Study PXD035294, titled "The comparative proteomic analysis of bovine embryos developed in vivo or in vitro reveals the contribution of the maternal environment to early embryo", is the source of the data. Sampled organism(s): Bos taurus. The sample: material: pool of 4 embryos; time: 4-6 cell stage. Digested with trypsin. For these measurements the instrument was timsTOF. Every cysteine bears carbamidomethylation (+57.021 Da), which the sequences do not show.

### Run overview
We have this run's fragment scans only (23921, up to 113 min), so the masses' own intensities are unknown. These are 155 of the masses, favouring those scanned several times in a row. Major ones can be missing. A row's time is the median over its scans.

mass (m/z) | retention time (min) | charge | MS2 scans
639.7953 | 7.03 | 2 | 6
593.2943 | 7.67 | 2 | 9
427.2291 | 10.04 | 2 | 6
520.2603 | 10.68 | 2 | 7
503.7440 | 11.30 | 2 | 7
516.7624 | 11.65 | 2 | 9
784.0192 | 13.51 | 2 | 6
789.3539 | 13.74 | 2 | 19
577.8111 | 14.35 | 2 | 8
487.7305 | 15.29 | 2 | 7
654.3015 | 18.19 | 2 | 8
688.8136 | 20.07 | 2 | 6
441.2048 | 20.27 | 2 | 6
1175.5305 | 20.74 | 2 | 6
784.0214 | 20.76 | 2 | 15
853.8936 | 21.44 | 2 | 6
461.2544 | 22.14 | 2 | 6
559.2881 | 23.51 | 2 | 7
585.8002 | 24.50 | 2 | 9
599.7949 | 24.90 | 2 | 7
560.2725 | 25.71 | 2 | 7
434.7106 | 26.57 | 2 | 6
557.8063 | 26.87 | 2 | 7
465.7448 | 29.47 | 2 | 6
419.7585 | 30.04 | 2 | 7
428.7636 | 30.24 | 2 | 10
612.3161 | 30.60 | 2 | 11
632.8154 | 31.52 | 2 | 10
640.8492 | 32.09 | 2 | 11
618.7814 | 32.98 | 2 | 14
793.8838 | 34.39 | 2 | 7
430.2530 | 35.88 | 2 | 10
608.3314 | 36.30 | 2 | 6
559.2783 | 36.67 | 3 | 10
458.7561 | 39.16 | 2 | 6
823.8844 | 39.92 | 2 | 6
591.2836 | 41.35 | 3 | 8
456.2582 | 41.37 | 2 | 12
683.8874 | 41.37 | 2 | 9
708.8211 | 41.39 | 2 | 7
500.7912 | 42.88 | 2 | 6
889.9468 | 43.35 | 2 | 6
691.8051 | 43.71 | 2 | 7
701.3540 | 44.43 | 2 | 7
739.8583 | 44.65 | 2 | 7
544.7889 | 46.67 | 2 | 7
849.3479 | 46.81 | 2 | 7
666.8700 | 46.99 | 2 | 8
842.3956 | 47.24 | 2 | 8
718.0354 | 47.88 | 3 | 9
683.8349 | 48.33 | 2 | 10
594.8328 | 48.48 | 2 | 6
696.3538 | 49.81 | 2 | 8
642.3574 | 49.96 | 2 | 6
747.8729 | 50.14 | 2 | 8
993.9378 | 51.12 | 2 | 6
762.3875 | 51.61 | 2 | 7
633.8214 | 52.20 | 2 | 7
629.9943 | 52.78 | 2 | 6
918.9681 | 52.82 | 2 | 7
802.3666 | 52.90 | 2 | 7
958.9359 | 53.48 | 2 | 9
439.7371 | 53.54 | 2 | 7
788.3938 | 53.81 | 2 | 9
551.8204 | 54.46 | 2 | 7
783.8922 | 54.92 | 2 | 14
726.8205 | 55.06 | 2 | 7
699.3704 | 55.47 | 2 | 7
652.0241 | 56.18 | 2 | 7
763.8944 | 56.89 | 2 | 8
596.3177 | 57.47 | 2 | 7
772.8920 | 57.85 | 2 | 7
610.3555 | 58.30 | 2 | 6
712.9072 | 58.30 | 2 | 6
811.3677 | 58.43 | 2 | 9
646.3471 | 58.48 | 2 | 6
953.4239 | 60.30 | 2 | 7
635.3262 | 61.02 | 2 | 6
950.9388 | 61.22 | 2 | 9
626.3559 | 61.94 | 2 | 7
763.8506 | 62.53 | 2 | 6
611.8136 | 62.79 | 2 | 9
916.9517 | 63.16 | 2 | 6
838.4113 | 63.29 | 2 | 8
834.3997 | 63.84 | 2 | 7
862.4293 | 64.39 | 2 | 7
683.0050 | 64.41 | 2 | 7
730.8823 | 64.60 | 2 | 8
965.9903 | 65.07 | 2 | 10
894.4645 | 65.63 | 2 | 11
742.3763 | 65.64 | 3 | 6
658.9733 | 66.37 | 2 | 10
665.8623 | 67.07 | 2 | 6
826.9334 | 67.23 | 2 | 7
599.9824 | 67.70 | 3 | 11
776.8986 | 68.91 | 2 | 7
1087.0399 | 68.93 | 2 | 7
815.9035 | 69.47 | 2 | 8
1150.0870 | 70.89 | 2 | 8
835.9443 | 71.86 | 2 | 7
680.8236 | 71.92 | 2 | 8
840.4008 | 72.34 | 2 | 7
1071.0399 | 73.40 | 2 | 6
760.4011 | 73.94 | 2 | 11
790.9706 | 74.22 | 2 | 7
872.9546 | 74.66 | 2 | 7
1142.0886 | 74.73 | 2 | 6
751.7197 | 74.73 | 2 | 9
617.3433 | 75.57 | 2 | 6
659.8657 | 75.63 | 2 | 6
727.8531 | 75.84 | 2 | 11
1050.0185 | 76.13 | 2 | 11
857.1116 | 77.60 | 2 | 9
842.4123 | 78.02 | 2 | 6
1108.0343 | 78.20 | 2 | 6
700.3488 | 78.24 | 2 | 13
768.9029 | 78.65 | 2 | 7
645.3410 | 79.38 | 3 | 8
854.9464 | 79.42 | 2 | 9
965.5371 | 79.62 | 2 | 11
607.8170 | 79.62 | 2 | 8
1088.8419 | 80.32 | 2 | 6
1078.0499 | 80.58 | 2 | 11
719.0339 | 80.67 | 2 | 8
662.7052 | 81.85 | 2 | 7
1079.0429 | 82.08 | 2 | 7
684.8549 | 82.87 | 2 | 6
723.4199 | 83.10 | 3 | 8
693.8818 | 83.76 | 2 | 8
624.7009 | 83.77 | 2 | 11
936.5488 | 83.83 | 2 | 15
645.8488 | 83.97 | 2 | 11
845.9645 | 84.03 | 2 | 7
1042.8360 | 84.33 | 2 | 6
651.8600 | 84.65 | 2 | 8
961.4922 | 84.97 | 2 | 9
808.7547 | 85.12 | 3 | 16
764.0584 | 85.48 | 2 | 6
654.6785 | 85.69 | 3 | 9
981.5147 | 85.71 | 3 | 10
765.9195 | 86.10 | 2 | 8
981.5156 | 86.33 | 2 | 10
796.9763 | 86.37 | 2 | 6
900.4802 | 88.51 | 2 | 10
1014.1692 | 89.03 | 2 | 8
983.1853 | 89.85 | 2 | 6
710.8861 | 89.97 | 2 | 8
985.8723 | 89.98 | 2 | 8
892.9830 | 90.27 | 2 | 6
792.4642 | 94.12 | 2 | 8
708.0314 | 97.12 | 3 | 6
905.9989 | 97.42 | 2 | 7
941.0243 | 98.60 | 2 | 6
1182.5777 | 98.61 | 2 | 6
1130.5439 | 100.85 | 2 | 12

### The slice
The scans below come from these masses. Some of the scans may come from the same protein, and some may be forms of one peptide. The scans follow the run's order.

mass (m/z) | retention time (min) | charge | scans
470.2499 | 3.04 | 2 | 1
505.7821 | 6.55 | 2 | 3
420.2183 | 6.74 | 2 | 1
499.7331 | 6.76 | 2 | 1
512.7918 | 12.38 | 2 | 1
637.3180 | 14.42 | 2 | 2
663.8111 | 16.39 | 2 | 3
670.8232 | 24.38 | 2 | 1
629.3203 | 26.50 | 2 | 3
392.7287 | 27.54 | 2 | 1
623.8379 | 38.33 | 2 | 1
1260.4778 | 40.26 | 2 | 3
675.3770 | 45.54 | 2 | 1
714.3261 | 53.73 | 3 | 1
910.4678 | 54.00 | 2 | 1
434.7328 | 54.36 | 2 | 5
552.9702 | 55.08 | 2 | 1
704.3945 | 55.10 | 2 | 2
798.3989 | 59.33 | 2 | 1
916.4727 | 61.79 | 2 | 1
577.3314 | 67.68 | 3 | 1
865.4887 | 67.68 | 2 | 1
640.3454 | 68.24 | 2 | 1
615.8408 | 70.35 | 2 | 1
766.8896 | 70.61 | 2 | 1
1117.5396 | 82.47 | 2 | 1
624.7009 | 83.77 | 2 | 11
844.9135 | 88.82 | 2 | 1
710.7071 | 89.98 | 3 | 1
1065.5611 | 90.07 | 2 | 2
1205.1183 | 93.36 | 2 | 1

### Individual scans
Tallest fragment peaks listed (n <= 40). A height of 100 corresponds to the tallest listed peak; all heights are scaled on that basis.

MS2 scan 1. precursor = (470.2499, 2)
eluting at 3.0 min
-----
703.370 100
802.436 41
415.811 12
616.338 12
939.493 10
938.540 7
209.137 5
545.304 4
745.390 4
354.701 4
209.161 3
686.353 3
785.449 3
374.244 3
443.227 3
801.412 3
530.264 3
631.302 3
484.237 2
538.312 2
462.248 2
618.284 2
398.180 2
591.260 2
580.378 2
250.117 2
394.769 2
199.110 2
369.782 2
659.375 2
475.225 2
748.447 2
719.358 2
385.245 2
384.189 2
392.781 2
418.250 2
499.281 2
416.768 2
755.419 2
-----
Peptide call: HVSAQLER
Reliability: 99%
Not ruled out: none close
Ions assigned: 209.14 [a2]; 545.30 [y4]; 616.34 [y5]; 686.35 [y6-NH3]; 703.37 [y6]; 802.44 [y7]

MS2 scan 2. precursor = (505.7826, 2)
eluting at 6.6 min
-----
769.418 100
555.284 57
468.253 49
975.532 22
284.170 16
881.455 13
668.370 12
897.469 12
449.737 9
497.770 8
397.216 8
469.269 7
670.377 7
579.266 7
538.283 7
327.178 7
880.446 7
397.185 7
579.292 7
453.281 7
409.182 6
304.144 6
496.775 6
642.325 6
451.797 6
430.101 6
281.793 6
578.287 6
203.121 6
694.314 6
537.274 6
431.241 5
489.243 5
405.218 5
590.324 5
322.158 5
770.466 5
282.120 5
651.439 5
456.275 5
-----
Peptide call: LQTLSPSHK
Reliability: 99%
Not ruled out: none close
Ions assigned: 284.17 [y2]; 409.18 [internal SPSH]; 456.28 [b4]; 468.25 [y4]; 496.78 [precursor-H2O 2+]; 537.27 [y5-H2O]; 555.28 [y5]; 668.37 [y6]; 769.42 [y7]; 880.45 [y8-NH3]; 897.47 [y8]

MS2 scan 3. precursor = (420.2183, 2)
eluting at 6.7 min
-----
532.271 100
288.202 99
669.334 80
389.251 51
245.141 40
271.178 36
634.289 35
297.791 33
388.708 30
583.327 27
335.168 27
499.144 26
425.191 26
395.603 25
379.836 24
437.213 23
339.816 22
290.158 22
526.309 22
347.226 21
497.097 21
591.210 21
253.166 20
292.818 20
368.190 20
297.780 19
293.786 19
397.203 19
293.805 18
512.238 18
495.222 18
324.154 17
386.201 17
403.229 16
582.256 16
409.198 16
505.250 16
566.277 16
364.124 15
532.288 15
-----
Peptide call: GLHEDLR
Reliability: 95%
Not ruled out: none close
Ions assigned: 271.18 [y2-NH3]; 288.20 [y2]; 290.16 [b3-H2O]; 335.17 [y5 2+]; 386.20 [y3-NH3]; 403.23 [y3]; 437.21 [b4]; 495.22 [internal LHED]; 532.27 [y4]; 669.33 [y5]

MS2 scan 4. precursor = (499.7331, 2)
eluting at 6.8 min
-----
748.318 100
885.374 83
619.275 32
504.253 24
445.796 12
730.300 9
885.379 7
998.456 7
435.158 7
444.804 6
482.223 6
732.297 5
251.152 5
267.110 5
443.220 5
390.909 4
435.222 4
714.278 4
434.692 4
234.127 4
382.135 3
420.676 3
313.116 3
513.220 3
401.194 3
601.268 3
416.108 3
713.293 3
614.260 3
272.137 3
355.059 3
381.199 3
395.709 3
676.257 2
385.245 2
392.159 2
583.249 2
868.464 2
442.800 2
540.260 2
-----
Peptide call: LHDESNQR
Reliability: 70%
Not ruled out: LHEDSNQR (prob. 20%)
Ions assigned, assuming the first: 251.15 [b2]; 382.14 [internal HDE]; 504.25 [y4]; 730.30 [y6-H2O]; 748.32 [y6]; 885.38 [y7]

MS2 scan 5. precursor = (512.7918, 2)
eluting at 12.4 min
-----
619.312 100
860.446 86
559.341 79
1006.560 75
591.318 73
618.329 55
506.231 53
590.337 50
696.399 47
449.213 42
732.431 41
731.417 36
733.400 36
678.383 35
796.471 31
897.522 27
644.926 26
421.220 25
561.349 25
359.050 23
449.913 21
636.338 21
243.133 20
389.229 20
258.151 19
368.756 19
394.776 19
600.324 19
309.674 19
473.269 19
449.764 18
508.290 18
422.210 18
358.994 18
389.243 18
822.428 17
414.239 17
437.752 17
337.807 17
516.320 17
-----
Peptide call: QTVHGILEK
Reliability: 90%
Not ruled out: none close
Ions assigned: 243.13 [internal LE]; 309.67 [b6-H2O 2+]; 389.23 [y7-H2O 2+]; 389.24 [y3]; 449.21 [b4-NH3]; 506.23 [b5-NH3]; 559.34 [y5]; 618.33 [b6-H2O]; 619.31 [b6-NH3]; 636.34 [b6]; 678.38 [y6-H2O]; 696.40 [y6]; 731.42 [b7-H2O]; 860.45 [b8-H2O]

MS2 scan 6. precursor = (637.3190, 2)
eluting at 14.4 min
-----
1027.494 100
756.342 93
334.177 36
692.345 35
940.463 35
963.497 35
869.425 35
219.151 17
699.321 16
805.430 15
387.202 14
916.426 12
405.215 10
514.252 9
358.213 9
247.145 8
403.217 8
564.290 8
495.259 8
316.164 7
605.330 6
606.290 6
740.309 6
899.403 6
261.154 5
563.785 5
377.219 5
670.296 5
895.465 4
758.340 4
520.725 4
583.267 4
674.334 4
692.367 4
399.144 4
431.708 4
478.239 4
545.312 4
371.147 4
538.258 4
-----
Peptide call: FVSAIGGM(ox)HPNK
Reliability: 99%
Not ruled out: none close
Ions assigned: 219.15 [a2]; 247.15 [b2]; 261.15 [y2]; 316.16 [b3-H2O]; 334.18 [b3]; 377.22 [a4]; 387.20 [b4-H2O]; 399.14 [internal GGM(ox)H]; 405.22 [b4]; 478.24 [y4-NH3]; 495.26 [y4]; 514.25 [y10 2+]; 563.79 [y11 2+]; 692.35 [y7-CH4SO]; 699.32 [y6]; 756.34 [y7]; 805.43 [y8-CH4SO]; 869.43 [y8]; 916.43 [b9]; 940.46 [y9]; 963.50 [y10-CH4SO]; 1027.49 [y10]

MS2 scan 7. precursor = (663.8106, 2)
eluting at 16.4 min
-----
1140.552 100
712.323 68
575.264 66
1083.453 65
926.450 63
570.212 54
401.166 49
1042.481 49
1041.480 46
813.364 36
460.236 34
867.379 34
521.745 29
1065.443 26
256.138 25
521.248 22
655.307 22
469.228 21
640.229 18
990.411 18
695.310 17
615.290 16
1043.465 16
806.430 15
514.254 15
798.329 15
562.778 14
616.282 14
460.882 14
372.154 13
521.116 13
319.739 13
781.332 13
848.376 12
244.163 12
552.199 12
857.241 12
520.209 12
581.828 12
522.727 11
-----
Peptide call: GEVDLTHDSEPK
Reliability: 99%
Not ruled out: none close
Ions assigned: 244.16 [y2]; 401.17 [b4]; 460.24 [y4]; 514.25 [b5]; 521.25 [y9 2+]; 575.26 [y5]; 615.29 [b6]; 655.31 [precursor-NH3 2+]; 695.31 [y6-NH3]; 712.32 [y6]; 813.36 [y7]; 867.38 [b8]; 926.45 [y8]; 1041.48 [y9]; 1042.48 [y9 iso1]; 1065.44 [b10-H2O]; 1083.45 [b10]; 1140.55 [y10]

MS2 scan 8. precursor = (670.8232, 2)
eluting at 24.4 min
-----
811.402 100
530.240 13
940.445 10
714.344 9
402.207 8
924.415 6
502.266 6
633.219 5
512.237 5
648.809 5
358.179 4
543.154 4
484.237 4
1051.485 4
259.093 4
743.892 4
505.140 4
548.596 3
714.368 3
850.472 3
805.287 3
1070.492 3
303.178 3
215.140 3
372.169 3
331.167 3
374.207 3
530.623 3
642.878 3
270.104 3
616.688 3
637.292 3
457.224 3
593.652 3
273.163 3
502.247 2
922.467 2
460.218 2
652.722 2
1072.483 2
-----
Peptide call: ASLEEPPDGAAAGR
Reliability: 90%
Not ruled out: none close
Ions assigned: 270.10 [internal PDG]; 303.18 [y3]; 374.21 [y4]; 502.25 [a5]; 502.27 [y6]; 512.24 [b5-H2O]; 530.24 [b5]; 714.34 [y8]; 811.40 [y9]; 940.45 [y10]; 1051.49 [y11-H2O]

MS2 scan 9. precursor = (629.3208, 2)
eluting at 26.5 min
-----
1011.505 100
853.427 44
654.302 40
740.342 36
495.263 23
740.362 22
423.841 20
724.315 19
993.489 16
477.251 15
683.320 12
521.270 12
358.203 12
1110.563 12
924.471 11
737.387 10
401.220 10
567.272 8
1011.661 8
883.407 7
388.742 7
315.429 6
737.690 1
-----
Against scan 6, this peptide measures about 16.00 Da lighter. The peaks in common include that scan's y4. Moved by the same mass: scan 6's y6 to 683.32, y7 to 740.34, y8 to 853.43, y9 to 924.47, y10 to 1011.51.
Peptide call: FVSAIGGMHPNK
Reliability: 99%
Not ruled out: none close
Ions assigned: 358.20 [y3]; 477.25 [y4-H2O]; 495.26 [y4]; 683.32 [y6]; 740.34 [y7]; 853.43 [y8]; 924.47 [y9]; 993.49 [y10-H2O]; 1011.51 [y10]; 1110.56 [y11]

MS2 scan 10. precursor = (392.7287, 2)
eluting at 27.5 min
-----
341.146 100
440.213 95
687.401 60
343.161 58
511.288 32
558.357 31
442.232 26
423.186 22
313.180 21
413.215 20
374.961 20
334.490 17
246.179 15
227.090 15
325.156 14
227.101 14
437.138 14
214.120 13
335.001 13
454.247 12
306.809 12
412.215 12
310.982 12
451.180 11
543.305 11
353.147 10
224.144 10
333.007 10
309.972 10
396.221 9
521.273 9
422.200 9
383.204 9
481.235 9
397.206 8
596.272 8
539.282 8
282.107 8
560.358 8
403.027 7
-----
Peptide call: PENVVVK
Reliability: 95%
Not ruled out: none close
Ions assigned: 227.10 [b2]; 246.18 [y2]; 341.15 [b3]; 343.16 [internal ENV]; 412.22 [a4]; 422.20 [b4-H2O]; 423.19 [b4-NH3]; 440.21 [b4]; 511.29 [a5]; 521.27 [b5-H2O]; 539.28 [b5]; 558.36 [y5]; 687.40 [y6]

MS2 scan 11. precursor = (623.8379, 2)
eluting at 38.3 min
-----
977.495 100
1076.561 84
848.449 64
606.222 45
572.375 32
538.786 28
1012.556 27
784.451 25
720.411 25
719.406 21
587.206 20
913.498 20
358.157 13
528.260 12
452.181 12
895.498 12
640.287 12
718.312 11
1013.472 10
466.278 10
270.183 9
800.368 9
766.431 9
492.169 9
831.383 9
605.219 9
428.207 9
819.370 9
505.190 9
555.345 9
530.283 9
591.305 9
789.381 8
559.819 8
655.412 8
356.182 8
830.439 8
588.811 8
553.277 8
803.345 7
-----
Peptide call: AVVEEM(ox)QALLK
Reliability: 99%
Not ruled out: none close
Ions assigned: 270.18 [b3]; 358.16 [internal VEE]; 505.19 [internal VEEM(ox)]; 528.26 [b5]; 538.79 [y9 2+]; 555.35 [y5-NH3]; 572.38 [y5]; 655.41 [y6-CH4SO]; 719.41 [y6]; 784.45 [y7-CH4SO]; 803.35 [b7]; 830.44 [y7-H2O]; 848.45 [y7]; 913.50 [y8-CH4SO]; 977.50 [y8]; 1012.56 [y9-CH4SO]; 1076.56 [y9]

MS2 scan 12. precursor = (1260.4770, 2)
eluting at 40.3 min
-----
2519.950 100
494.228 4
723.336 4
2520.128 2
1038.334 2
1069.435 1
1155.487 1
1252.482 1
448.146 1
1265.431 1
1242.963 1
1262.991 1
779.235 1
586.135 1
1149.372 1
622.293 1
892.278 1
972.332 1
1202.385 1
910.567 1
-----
Peptide call: NADM(ox)SEDMQQDAVDCATQAM(ox)EK
Reliability: 80%
Not ruled out: NADMSEDM(ox)QQDAVDCATQAM(ox)EK (prob. 10%)
Ions assigned, assuming the first: 448.15 [b4]; 494.23 [y4]; 622.29 [y5]; 723.34 [y6]; 892.28 [b8-H2O]; 1038.33 [b9]; 1069.44 [y9]; 1149.37 [b10-NH3]

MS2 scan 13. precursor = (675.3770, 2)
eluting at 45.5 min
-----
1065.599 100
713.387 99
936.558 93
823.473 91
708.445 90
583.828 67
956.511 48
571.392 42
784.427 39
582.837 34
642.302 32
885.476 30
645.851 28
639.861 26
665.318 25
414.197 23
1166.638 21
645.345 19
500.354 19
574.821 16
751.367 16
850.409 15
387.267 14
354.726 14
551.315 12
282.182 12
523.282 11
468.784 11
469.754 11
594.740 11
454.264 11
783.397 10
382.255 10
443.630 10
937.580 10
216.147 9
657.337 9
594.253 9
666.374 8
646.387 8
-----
Peptide call: ANVELDHAILVR
Reliability: 99%
Not ruled out: none close
Ions assigned: 354.73 [y6 2+]; 387.27 [y3]; 414.20 [b4]; 468.78 [y8 2+]; 500.35 [y4]; 571.39 [y5]; 582.84 [y10 2+]; 639.86 [y11 2+]; 642.30 [b6]; 666.37 [precursor-H2O 2+]; 708.45 [y6]; 823.47 [y7]; 850.41 [b8]; 936.56 [y8]; 1065.60 [y9]

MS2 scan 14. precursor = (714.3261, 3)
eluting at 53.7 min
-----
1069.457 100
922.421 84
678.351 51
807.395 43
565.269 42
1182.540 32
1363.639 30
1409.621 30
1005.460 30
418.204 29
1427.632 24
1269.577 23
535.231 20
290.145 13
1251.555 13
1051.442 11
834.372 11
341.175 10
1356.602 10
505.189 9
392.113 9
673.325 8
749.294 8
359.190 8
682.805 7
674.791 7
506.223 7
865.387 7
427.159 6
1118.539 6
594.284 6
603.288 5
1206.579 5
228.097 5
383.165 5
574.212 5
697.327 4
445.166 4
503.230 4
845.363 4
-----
Peptide call: ITIHEYDSITDSSRNDM(ox)K
Reliability: 55%
Not ruled out: none close
Ions assigned: 503.23 [y9-CH4SO 2+]; 535.23 [y9 2+]; 1005.46 [y17-H2O 2+]; 1051.44 [y9-H2O]; 1069.46 [y9]; 1118.54 [y10-CH4SO]; 1182.54 [y10]; 1251.56 [y11-H2O]; 1269.58 [y11]
Likely interfering peptide: ASSIM(ox)DELFQDR [z=2] - 290.15 [y2]; 359.19 [b4]; 418.20 [y3]; 565.27 [y4]; 807.40 [y6]; 922.42 [y7]; 1356.60 [y11]

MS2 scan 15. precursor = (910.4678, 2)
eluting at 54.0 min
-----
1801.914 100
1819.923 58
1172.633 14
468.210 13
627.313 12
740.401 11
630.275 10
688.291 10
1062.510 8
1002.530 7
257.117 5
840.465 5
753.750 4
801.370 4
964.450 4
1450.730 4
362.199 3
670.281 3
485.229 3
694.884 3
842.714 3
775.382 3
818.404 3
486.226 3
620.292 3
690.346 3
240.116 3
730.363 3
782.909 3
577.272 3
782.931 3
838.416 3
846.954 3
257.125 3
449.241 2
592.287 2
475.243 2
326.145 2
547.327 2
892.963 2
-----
Peptide call: QQLDYGIYVIHQAGSK
Reliability: 99%
Not ruled out: none close
Ions assigned: 257.13 [b2]; 362.20 [y4]; 468.21 [b4-NH3]; 485.23 [b4]; 627.31 [y6]; 630.28 [b5-H2O]; 688.29 [b6-NH3]; 740.40 [y7]; 801.37 [b7-NH3]; 818.40 [b7]; 964.45 [b8-NH3]; 1002.53 [y9]; 1062.51 [b9-H2O]; 1172.63 [y11]; 1450.73 [y13]; 1819.92 [precursor]

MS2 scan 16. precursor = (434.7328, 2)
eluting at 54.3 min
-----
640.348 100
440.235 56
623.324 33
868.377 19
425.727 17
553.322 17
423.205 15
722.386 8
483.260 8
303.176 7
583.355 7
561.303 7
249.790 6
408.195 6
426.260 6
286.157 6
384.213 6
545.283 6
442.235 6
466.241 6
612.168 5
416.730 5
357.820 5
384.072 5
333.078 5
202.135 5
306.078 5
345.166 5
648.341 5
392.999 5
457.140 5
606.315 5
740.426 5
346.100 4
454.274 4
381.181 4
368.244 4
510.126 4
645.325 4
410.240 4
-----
Peptide call: unassigned

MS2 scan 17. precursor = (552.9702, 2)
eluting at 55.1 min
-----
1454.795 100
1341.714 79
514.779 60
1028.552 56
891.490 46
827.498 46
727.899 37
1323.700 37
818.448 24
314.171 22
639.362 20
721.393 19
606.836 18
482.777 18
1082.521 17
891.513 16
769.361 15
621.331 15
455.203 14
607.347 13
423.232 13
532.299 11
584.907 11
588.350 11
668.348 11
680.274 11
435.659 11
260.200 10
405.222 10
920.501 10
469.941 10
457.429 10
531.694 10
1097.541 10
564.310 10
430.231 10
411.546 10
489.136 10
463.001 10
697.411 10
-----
Peptide call: unassigned

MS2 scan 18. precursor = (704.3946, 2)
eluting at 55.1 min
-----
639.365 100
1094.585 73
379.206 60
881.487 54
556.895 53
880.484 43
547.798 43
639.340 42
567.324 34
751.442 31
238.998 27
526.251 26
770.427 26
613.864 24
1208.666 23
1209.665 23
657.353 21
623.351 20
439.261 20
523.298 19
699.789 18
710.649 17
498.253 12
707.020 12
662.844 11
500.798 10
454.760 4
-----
Peptide call: LSLDVEIATYRK
Reliability: 90%
Not ruled out: none close
Ions assigned: 547.80 [y9 2+]; 567.32 [y4]; 639.34 [b6-H2O]; 657.35 [b6]; 751.44 [y6]; 770.43 [b7]; 880.48 [y7]; 1094.59 [y9]

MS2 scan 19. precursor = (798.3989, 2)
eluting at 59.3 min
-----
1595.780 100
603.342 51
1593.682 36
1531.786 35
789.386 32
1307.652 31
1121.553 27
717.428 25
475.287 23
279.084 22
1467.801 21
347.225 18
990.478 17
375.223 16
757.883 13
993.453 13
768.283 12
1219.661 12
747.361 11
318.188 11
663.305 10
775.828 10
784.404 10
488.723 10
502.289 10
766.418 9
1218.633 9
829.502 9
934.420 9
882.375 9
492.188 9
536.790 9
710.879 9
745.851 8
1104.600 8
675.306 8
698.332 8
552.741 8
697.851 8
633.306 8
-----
Peptide call: M(ox)MVNQM(ox)LLQQISK
Reliability: 65%
Not ruled out: MM(ox)VNQM(ox)LLQQISK (prob. 35%)
Ions assigned, assuming the first: 279.08 [b2]; 347.23 [y3]; 475.29 [y4]; 492.19 [b4]; 603.34 [y5]; 789.39 [precursor-H2O 2+]; 829.50 [y7]; 993.45 [b8]; 1104.60 [y9]; 1218.63 [y10]; 1595.78 [precursor]

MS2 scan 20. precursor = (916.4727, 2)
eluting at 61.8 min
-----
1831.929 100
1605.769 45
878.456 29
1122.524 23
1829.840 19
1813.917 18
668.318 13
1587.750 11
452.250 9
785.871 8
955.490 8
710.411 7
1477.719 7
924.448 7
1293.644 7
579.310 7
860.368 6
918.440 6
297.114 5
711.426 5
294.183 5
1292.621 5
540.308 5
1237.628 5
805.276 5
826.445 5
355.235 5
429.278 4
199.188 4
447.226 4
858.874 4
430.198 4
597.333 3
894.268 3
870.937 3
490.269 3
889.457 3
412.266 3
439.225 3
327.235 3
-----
Peptide call: IIQGQGIDEPLSETGFK
Reliability: 99%
Not ruled out: none close
Ions assigned: 294.18 [y2]; 327.24 [a3]; 355.24 [b3]; 452.25 [y4]; 540.31 [b5]; 597.33 [b6]; 668.32 [y6]; 710.41 [b7]; 878.46 [y8]; 1122.52 [y10]; 1292.62 [y12]; 1477.72 [y14]; 1587.75 [y15-H2O]; 1605.77 [y15]; 1831.93 [precursor]

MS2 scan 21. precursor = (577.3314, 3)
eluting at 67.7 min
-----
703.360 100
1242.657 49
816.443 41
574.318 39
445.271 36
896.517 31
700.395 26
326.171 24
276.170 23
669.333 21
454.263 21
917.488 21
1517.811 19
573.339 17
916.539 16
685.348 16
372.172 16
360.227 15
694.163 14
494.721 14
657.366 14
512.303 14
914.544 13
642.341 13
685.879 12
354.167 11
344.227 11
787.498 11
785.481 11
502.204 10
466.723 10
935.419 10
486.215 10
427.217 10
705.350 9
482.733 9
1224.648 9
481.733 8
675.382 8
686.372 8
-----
Peptide call: LVFKPDLTLEEVQAK
Reliability: 99%
Not ruled out: none close
Ions assigned: 276.17 [internal FK]; 326.17 [internal PDL]; 360.23 [b3]; 427.22 [internal PDLT]; 445.27 [y4]; 454.26 [internal KPDL]; 486.22 [internal EEVQ]; 574.32 [y5]; 685.35 [y6-H2O]; 685.88 [y12 2+]; 700.40 [b6]; 703.36 [y6]; 816.44 [y7]; 896.52 [b8-H2O]; 914.54 [b8]; 917.49 [y8]; 1224.65 [y11-H2O]; 1242.66 [y11]; 1517.81 [y13]

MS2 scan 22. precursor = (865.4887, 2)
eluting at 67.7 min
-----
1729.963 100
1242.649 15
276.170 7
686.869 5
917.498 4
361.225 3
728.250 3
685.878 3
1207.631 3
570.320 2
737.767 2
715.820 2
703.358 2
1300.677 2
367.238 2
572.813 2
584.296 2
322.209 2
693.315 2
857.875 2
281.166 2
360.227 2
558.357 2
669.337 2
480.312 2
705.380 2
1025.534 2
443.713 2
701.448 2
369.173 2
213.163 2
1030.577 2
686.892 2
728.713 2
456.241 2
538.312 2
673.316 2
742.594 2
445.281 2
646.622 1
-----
The same neutral mass as scan 21, in a different charge state and at about the same time. The peaks in common include scan 21's b3, y4, y6, y8, y11 and y12 2+.
Peptide call: LVFKPDLTLEEVQAK
Reliability: 99%
Not ruled out: none close
Ions assigned: 213.16 [b2]; 360.23 [b3]; 445.28 [y4]; 570.32 [b10-NH3 2+]; 685.88 [y12 2+]; 703.36 [y6]; 917.50 [y8]; 1030.58 [y9]; 1242.65 [y11]; 1729.96 [precursor]

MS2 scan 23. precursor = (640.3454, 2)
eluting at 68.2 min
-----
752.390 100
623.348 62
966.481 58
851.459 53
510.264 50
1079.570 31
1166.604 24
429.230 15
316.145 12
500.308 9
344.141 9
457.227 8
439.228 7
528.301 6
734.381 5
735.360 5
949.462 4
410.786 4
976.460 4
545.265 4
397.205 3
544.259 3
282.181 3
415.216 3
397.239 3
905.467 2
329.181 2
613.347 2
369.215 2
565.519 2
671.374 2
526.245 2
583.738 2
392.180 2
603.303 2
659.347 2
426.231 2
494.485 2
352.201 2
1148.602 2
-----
Relative to scan 18, the neutral mass is about 128.10 Da lighter. Moved by the same mass: that scan's y4 to 439.23 (y3 here), y6 to 623.35 (y5 here), y7 to 752.39 (y6 here), y9 to 966.48 (y8 here).
Peptide call: LSLDVEIATYR
Reliability: 99%
Not ruled out: none close
Ions assigned: 344.14 [internal DVE]; 415.22 [internal SLDV]; 426.23 [y7 2+]; 429.23 [b4]; 439.23 [y3]; 457.23 [internal LDVE]; 500.31 [a5]; 510.26 [y4]; 528.30 [b5]; 623.35 [y5]; 734.38 [y6-H2O]; 735.36 [y6-NH3]; 752.39 [y6]; 851.46 [y7]; 949.46 [y8-NH3]; 966.48 [y8]; 1079.57 [y9]; 1148.60 [y10-H2O]; 1166.60 [y10]

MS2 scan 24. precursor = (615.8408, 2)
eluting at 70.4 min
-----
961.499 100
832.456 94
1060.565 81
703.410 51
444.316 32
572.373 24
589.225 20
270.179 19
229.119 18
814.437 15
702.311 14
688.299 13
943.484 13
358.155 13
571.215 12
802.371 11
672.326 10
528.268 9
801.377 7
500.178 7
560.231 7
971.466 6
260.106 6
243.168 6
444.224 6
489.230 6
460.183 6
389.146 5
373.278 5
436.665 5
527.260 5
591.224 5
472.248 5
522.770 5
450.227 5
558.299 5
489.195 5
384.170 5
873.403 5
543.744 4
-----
Relative to scan 11, the neutral mass is about 15.99 Da lighter. Shared peaks include that scan's b3, b5 and y5. Moved by the same mass: that scan's y6 to 703.41, y7 to 832.46, y8 to 961.50, y9 to 1060.57.
Peptide call: AVVEEMQALLK
Reliability: 99%
Not ruled out: none close
Ions assigned: 229.12 [internal VE]; 243.17 [y2-NH3]; 260.11 [internal MQ]; 270.18 [b3]; 373.28 [y3]; 389.15 [internal EMQ]; 444.22 [internal MQAL]; 444.32 [y4]; 460.18 [internal EMQA]; 472.25 [y8-H2O 2+]; 489.20 [internal VEEM]; 528.27 [b5]; 572.37 [y5]; 703.41 [y6]; 814.44 [y7-H2O]; 832.46 [y7]; 943.48 [y8-H2O]; 961.50 [y8]; 1060.57 [y9]

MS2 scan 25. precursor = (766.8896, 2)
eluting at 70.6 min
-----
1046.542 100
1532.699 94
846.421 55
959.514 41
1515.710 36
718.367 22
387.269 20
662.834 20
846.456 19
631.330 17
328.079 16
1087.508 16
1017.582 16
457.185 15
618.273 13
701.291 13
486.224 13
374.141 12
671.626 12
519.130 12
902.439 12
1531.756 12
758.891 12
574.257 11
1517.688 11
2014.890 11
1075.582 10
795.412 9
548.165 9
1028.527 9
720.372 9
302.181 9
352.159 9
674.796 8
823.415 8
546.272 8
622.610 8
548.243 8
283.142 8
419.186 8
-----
Peptide call: CVNLSLQSIVEDR
Reliability: 99%
Not ruled out: none close
Ions assigned: 374.14 [b3]; 419.19 [y3]; 574.26 [b5]; 631.33 [y5]; 718.37 [y6]; 846.42 [y7]; 902.44 [b8]; 959.51 [y8]; 1028.53 [y9-H2O]; 1046.54 [y9]

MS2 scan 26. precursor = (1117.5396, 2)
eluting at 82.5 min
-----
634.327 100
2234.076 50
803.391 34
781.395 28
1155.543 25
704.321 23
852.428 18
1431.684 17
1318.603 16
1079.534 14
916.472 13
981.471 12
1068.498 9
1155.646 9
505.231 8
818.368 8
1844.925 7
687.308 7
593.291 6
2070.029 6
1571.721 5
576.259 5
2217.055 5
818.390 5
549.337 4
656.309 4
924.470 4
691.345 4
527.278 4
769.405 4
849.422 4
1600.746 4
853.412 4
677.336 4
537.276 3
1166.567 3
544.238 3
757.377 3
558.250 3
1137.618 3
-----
Peptide call: FIEDAQVLYSSEAFPTNFR
Reliability: 99%
Not ruled out: none close
Ions assigned: 505.23 [b4]; 537.28 [y4]; 558.25 [b5-H2O]; 576.26 [b5]; 634.33 [y5]; 704.32 [b6]; 781.40 [y6]; 803.39 [b7]; 852.43 [y7]; 916.47 [b8]; 981.47 [y8]; 1068.50 [y9]; 1079.53 [b9]; 1155.54 [y10]; 1166.57 [b10]; 1318.60 [y11]; 1431.68 [y12]; 1600.75 [b14]; 2234.08 [precursor]

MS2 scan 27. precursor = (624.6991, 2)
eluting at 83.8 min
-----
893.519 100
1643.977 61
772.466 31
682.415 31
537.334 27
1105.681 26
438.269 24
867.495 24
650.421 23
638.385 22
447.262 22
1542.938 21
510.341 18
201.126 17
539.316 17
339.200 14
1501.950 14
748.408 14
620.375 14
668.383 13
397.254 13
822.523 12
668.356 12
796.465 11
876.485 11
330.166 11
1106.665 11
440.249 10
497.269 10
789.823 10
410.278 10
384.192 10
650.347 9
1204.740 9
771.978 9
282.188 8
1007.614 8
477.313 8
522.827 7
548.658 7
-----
Peptide call: no reliable match

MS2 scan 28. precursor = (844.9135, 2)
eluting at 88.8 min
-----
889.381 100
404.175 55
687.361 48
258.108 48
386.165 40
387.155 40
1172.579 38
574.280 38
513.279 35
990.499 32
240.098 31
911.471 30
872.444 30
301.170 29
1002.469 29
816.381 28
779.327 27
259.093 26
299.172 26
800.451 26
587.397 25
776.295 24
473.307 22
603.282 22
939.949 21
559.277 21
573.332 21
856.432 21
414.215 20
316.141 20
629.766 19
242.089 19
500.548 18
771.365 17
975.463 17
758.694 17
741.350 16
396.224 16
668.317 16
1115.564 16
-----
Peptide call: LWNVSCELLGIQQE
Reliability: 99%
Not ruled out: none close
Ions assigned: 258.11 [y2-H2O]; 259.09 [y2-NH3]; 299.17 [internal GIQ]; 386.17 [y3-H2O]; 387.16 [y3-NH3]; 404.18 [y3]; 414.22 [b3]; 513.28 [b4]; 574.28 [y5]; 687.36 [y6]; 800.45 [y7]; 889.38 [b7]; 911.47 [y8-H2O]; 1002.47 [b8]; 1115.56 [b9]; 1172.58 [b10]

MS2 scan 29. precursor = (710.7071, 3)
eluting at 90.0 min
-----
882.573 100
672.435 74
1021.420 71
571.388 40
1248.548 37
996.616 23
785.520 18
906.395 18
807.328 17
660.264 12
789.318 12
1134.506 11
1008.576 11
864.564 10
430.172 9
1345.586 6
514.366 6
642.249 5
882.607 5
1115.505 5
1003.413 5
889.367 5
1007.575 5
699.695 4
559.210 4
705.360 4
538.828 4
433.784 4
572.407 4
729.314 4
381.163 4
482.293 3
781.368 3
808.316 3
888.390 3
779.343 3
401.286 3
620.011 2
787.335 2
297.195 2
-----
Peptide call: EYHETFVDINPLTGIILR
Reliability: 99%
Not ruled out: none close
Ions assigned: 401.29 [y3]; 430.17 [b3]; 482.29 [internal PLTGI]; 514.37 [y4]; 559.21 [b4]; 571.39 [y5]; 642.25 [b5-H2O]; 660.26 [b5]; 672.44 [y6]; 785.52 [y7]; 789.32 [b6-H2O]; 807.33 [b6]; 864.56 [y8-H2O]; 882.57 [y8]; 888.39 [b7-H2O]; 906.40 [b7]; 996.62 [y9]; 1003.41 [b8-H2O]; 1021.42 [b8]; 1134.51 [b9]; 1248.55 [b10]; 1345.59 [b11]

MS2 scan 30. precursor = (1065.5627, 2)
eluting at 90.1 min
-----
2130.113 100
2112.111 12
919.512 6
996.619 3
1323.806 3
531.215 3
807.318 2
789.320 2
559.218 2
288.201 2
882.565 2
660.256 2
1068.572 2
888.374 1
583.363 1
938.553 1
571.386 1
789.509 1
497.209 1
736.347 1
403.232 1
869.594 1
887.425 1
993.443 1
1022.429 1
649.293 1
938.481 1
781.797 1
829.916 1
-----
Same neutral mass as scan 29, in a different charge state and at about the same time. The peaks in common include scan 29's b4, b5, b6, y5, y8 and y9.
Peptide call: EYHETFVDINPLTGIILR
Reliability: 90%
Not ruled out: none close
Ions assigned: 288.20 [y2]; 531.22 [a4]; 559.22 [b4]; 571.39 [y5]; 660.26 [b5]; 789.32 [b6-H2O]; 807.32 [b6]; 882.57 [y8]; 888.37 [b7-H2O]; 919.51 [y16 2+]; 996.62 [y9]; 1323.81 [y12]; 2130.11 [precursor]

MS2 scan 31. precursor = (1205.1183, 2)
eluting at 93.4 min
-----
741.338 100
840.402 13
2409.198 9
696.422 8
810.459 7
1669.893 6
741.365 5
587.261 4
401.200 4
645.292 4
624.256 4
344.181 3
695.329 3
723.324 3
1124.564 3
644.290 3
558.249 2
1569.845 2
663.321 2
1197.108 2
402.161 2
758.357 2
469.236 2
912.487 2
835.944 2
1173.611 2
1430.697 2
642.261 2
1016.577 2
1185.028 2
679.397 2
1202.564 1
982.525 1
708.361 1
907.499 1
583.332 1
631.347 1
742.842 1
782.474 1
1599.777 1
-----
Peptide call: LDQILLNGNNITM(ox)LVPGGEGPEV
Reliability: 90%
Not ruled out: none close
Ions assigned: 344.18 [y3]; 401.20 [y4]; 583.33 [b5]; 587.26 [y6]; 644.29 [y7]; 679.40 [b6-NH3]; 696.42 [b6]; 723.32 [y8-H2O]; 741.34 [y8]; 782.47 [a7]; 810.46 [b7]; 840.40 [y9]; 1569.85 [b14]; 1599.78 [y16]

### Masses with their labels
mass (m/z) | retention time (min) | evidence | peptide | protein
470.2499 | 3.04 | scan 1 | HVSAQLER | CTNND1
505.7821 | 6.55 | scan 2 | LQTLSPSHK | ZC2HC1A
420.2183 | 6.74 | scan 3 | GLHEDLR | VTI1B
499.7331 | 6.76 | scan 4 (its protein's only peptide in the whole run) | LHDESNQR (uncertain) | CAMSAP1, if the peptide is right (rests on one peptide)
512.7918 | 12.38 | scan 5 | QTVHGILEK | TIGAR
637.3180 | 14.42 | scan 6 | FVSAIGGM(ox)HPNK | SCARB2
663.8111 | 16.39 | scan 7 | GEVDLTHDSEPK | NUDT15
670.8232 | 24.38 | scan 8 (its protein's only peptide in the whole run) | ASLEEPPDGAAAGR | PTDSS2 (rests on one peptide)
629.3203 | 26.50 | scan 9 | FVSAIGGMHPNK | SCARB2
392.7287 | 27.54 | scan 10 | PENVVVK | SERPINA3-1 (or a close relative)
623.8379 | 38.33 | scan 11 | AVVEEM(ox)QALLK | TBL2
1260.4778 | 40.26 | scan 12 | NADM(ox)SEDMQQDAVDCATQAM(ox)EK (site uncertain) | DYNLL2
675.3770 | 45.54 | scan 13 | ANVELDHAILVR | TBL2
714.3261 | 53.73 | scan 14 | ITIHEYDSITDSSRNDM(ox)K (uncertain) | -
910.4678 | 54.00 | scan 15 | QQLDYGIYVIHQAGSK | B4GALT4
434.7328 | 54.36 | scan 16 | unassigned | -
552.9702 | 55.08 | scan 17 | unassigned | -
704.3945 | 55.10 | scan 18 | LSLDVEIATYRK | KRT2 (or a close relative)
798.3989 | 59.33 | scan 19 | M(ox)MVNQM(ox)LLQQISK (site uncertain) | Uterine milk protein (P46201)
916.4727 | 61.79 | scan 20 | IIQGQGIDEPLSETGFK | TIGAR
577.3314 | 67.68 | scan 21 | LVFKPDLTLEEVQAK | B4GALT4
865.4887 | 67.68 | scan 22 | LVFKPDLTLEEVQAK | B4GALT4
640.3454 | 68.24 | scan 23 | LSLDVEIATYR | KRT2 (or a close relative)
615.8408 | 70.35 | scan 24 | AVVEEMQALLK | TBL2
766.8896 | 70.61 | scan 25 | CVNLSLQSIVEDR | CCAR2
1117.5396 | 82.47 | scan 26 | FIEDAQVLYSSEAFPTNFR | SERPINA3-1 (or a close relative)
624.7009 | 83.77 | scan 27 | unassigned | -
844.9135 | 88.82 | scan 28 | LWNVSCELLGIQQE | RDH12
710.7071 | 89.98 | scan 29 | EYHETFVDINPLTGIILR | SCARB2
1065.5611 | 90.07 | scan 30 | EYHETFVDINPLTGIILR | SCARB2
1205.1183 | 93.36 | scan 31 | LDQILLNGNNITM(ox)LVPGGEGPEV | LSM5

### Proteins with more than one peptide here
- Scans 5 and 20: 2 peptides of Fructose-2,6-bisphosphatase TIGAR (TIGAR, Q1JQA7). These scans cover residues 21-37 and 64-72 of its 270 residues.
- Scans 6, 9, 29 and 30: 2 peptides of SCARB2 protein (SCARB2, A6QQP4). These scans cover residues 349-378 of its 478 residues.
- Scans 10 and 26: 2 peptides of Serpin A3-1 (SERPINA3-1, Q9TTE1). These scans cover residues 26-32 and 147-165 of its 411 residues. Each could also come from a close relative.
- Scans 11, 13 and 24: 2 peptides of Transducin beta-like protein 2 (TBL2, Q0P5H6). These scans cover residues 132-143 and 406-416 of its 446 residues.
- Scans 15, 21 and 22: 2 peptides of Beta-1,4-galactosyltransferase (B4GALT4, F6RH18). These scans cover residues 90-104 and 151-166 of its 344 residues.
- Scans 18 and 23: 2 peptides of Keratin 2 (KRT2, G3MZ71). These scans cover residues 471-482 of its 619 residues.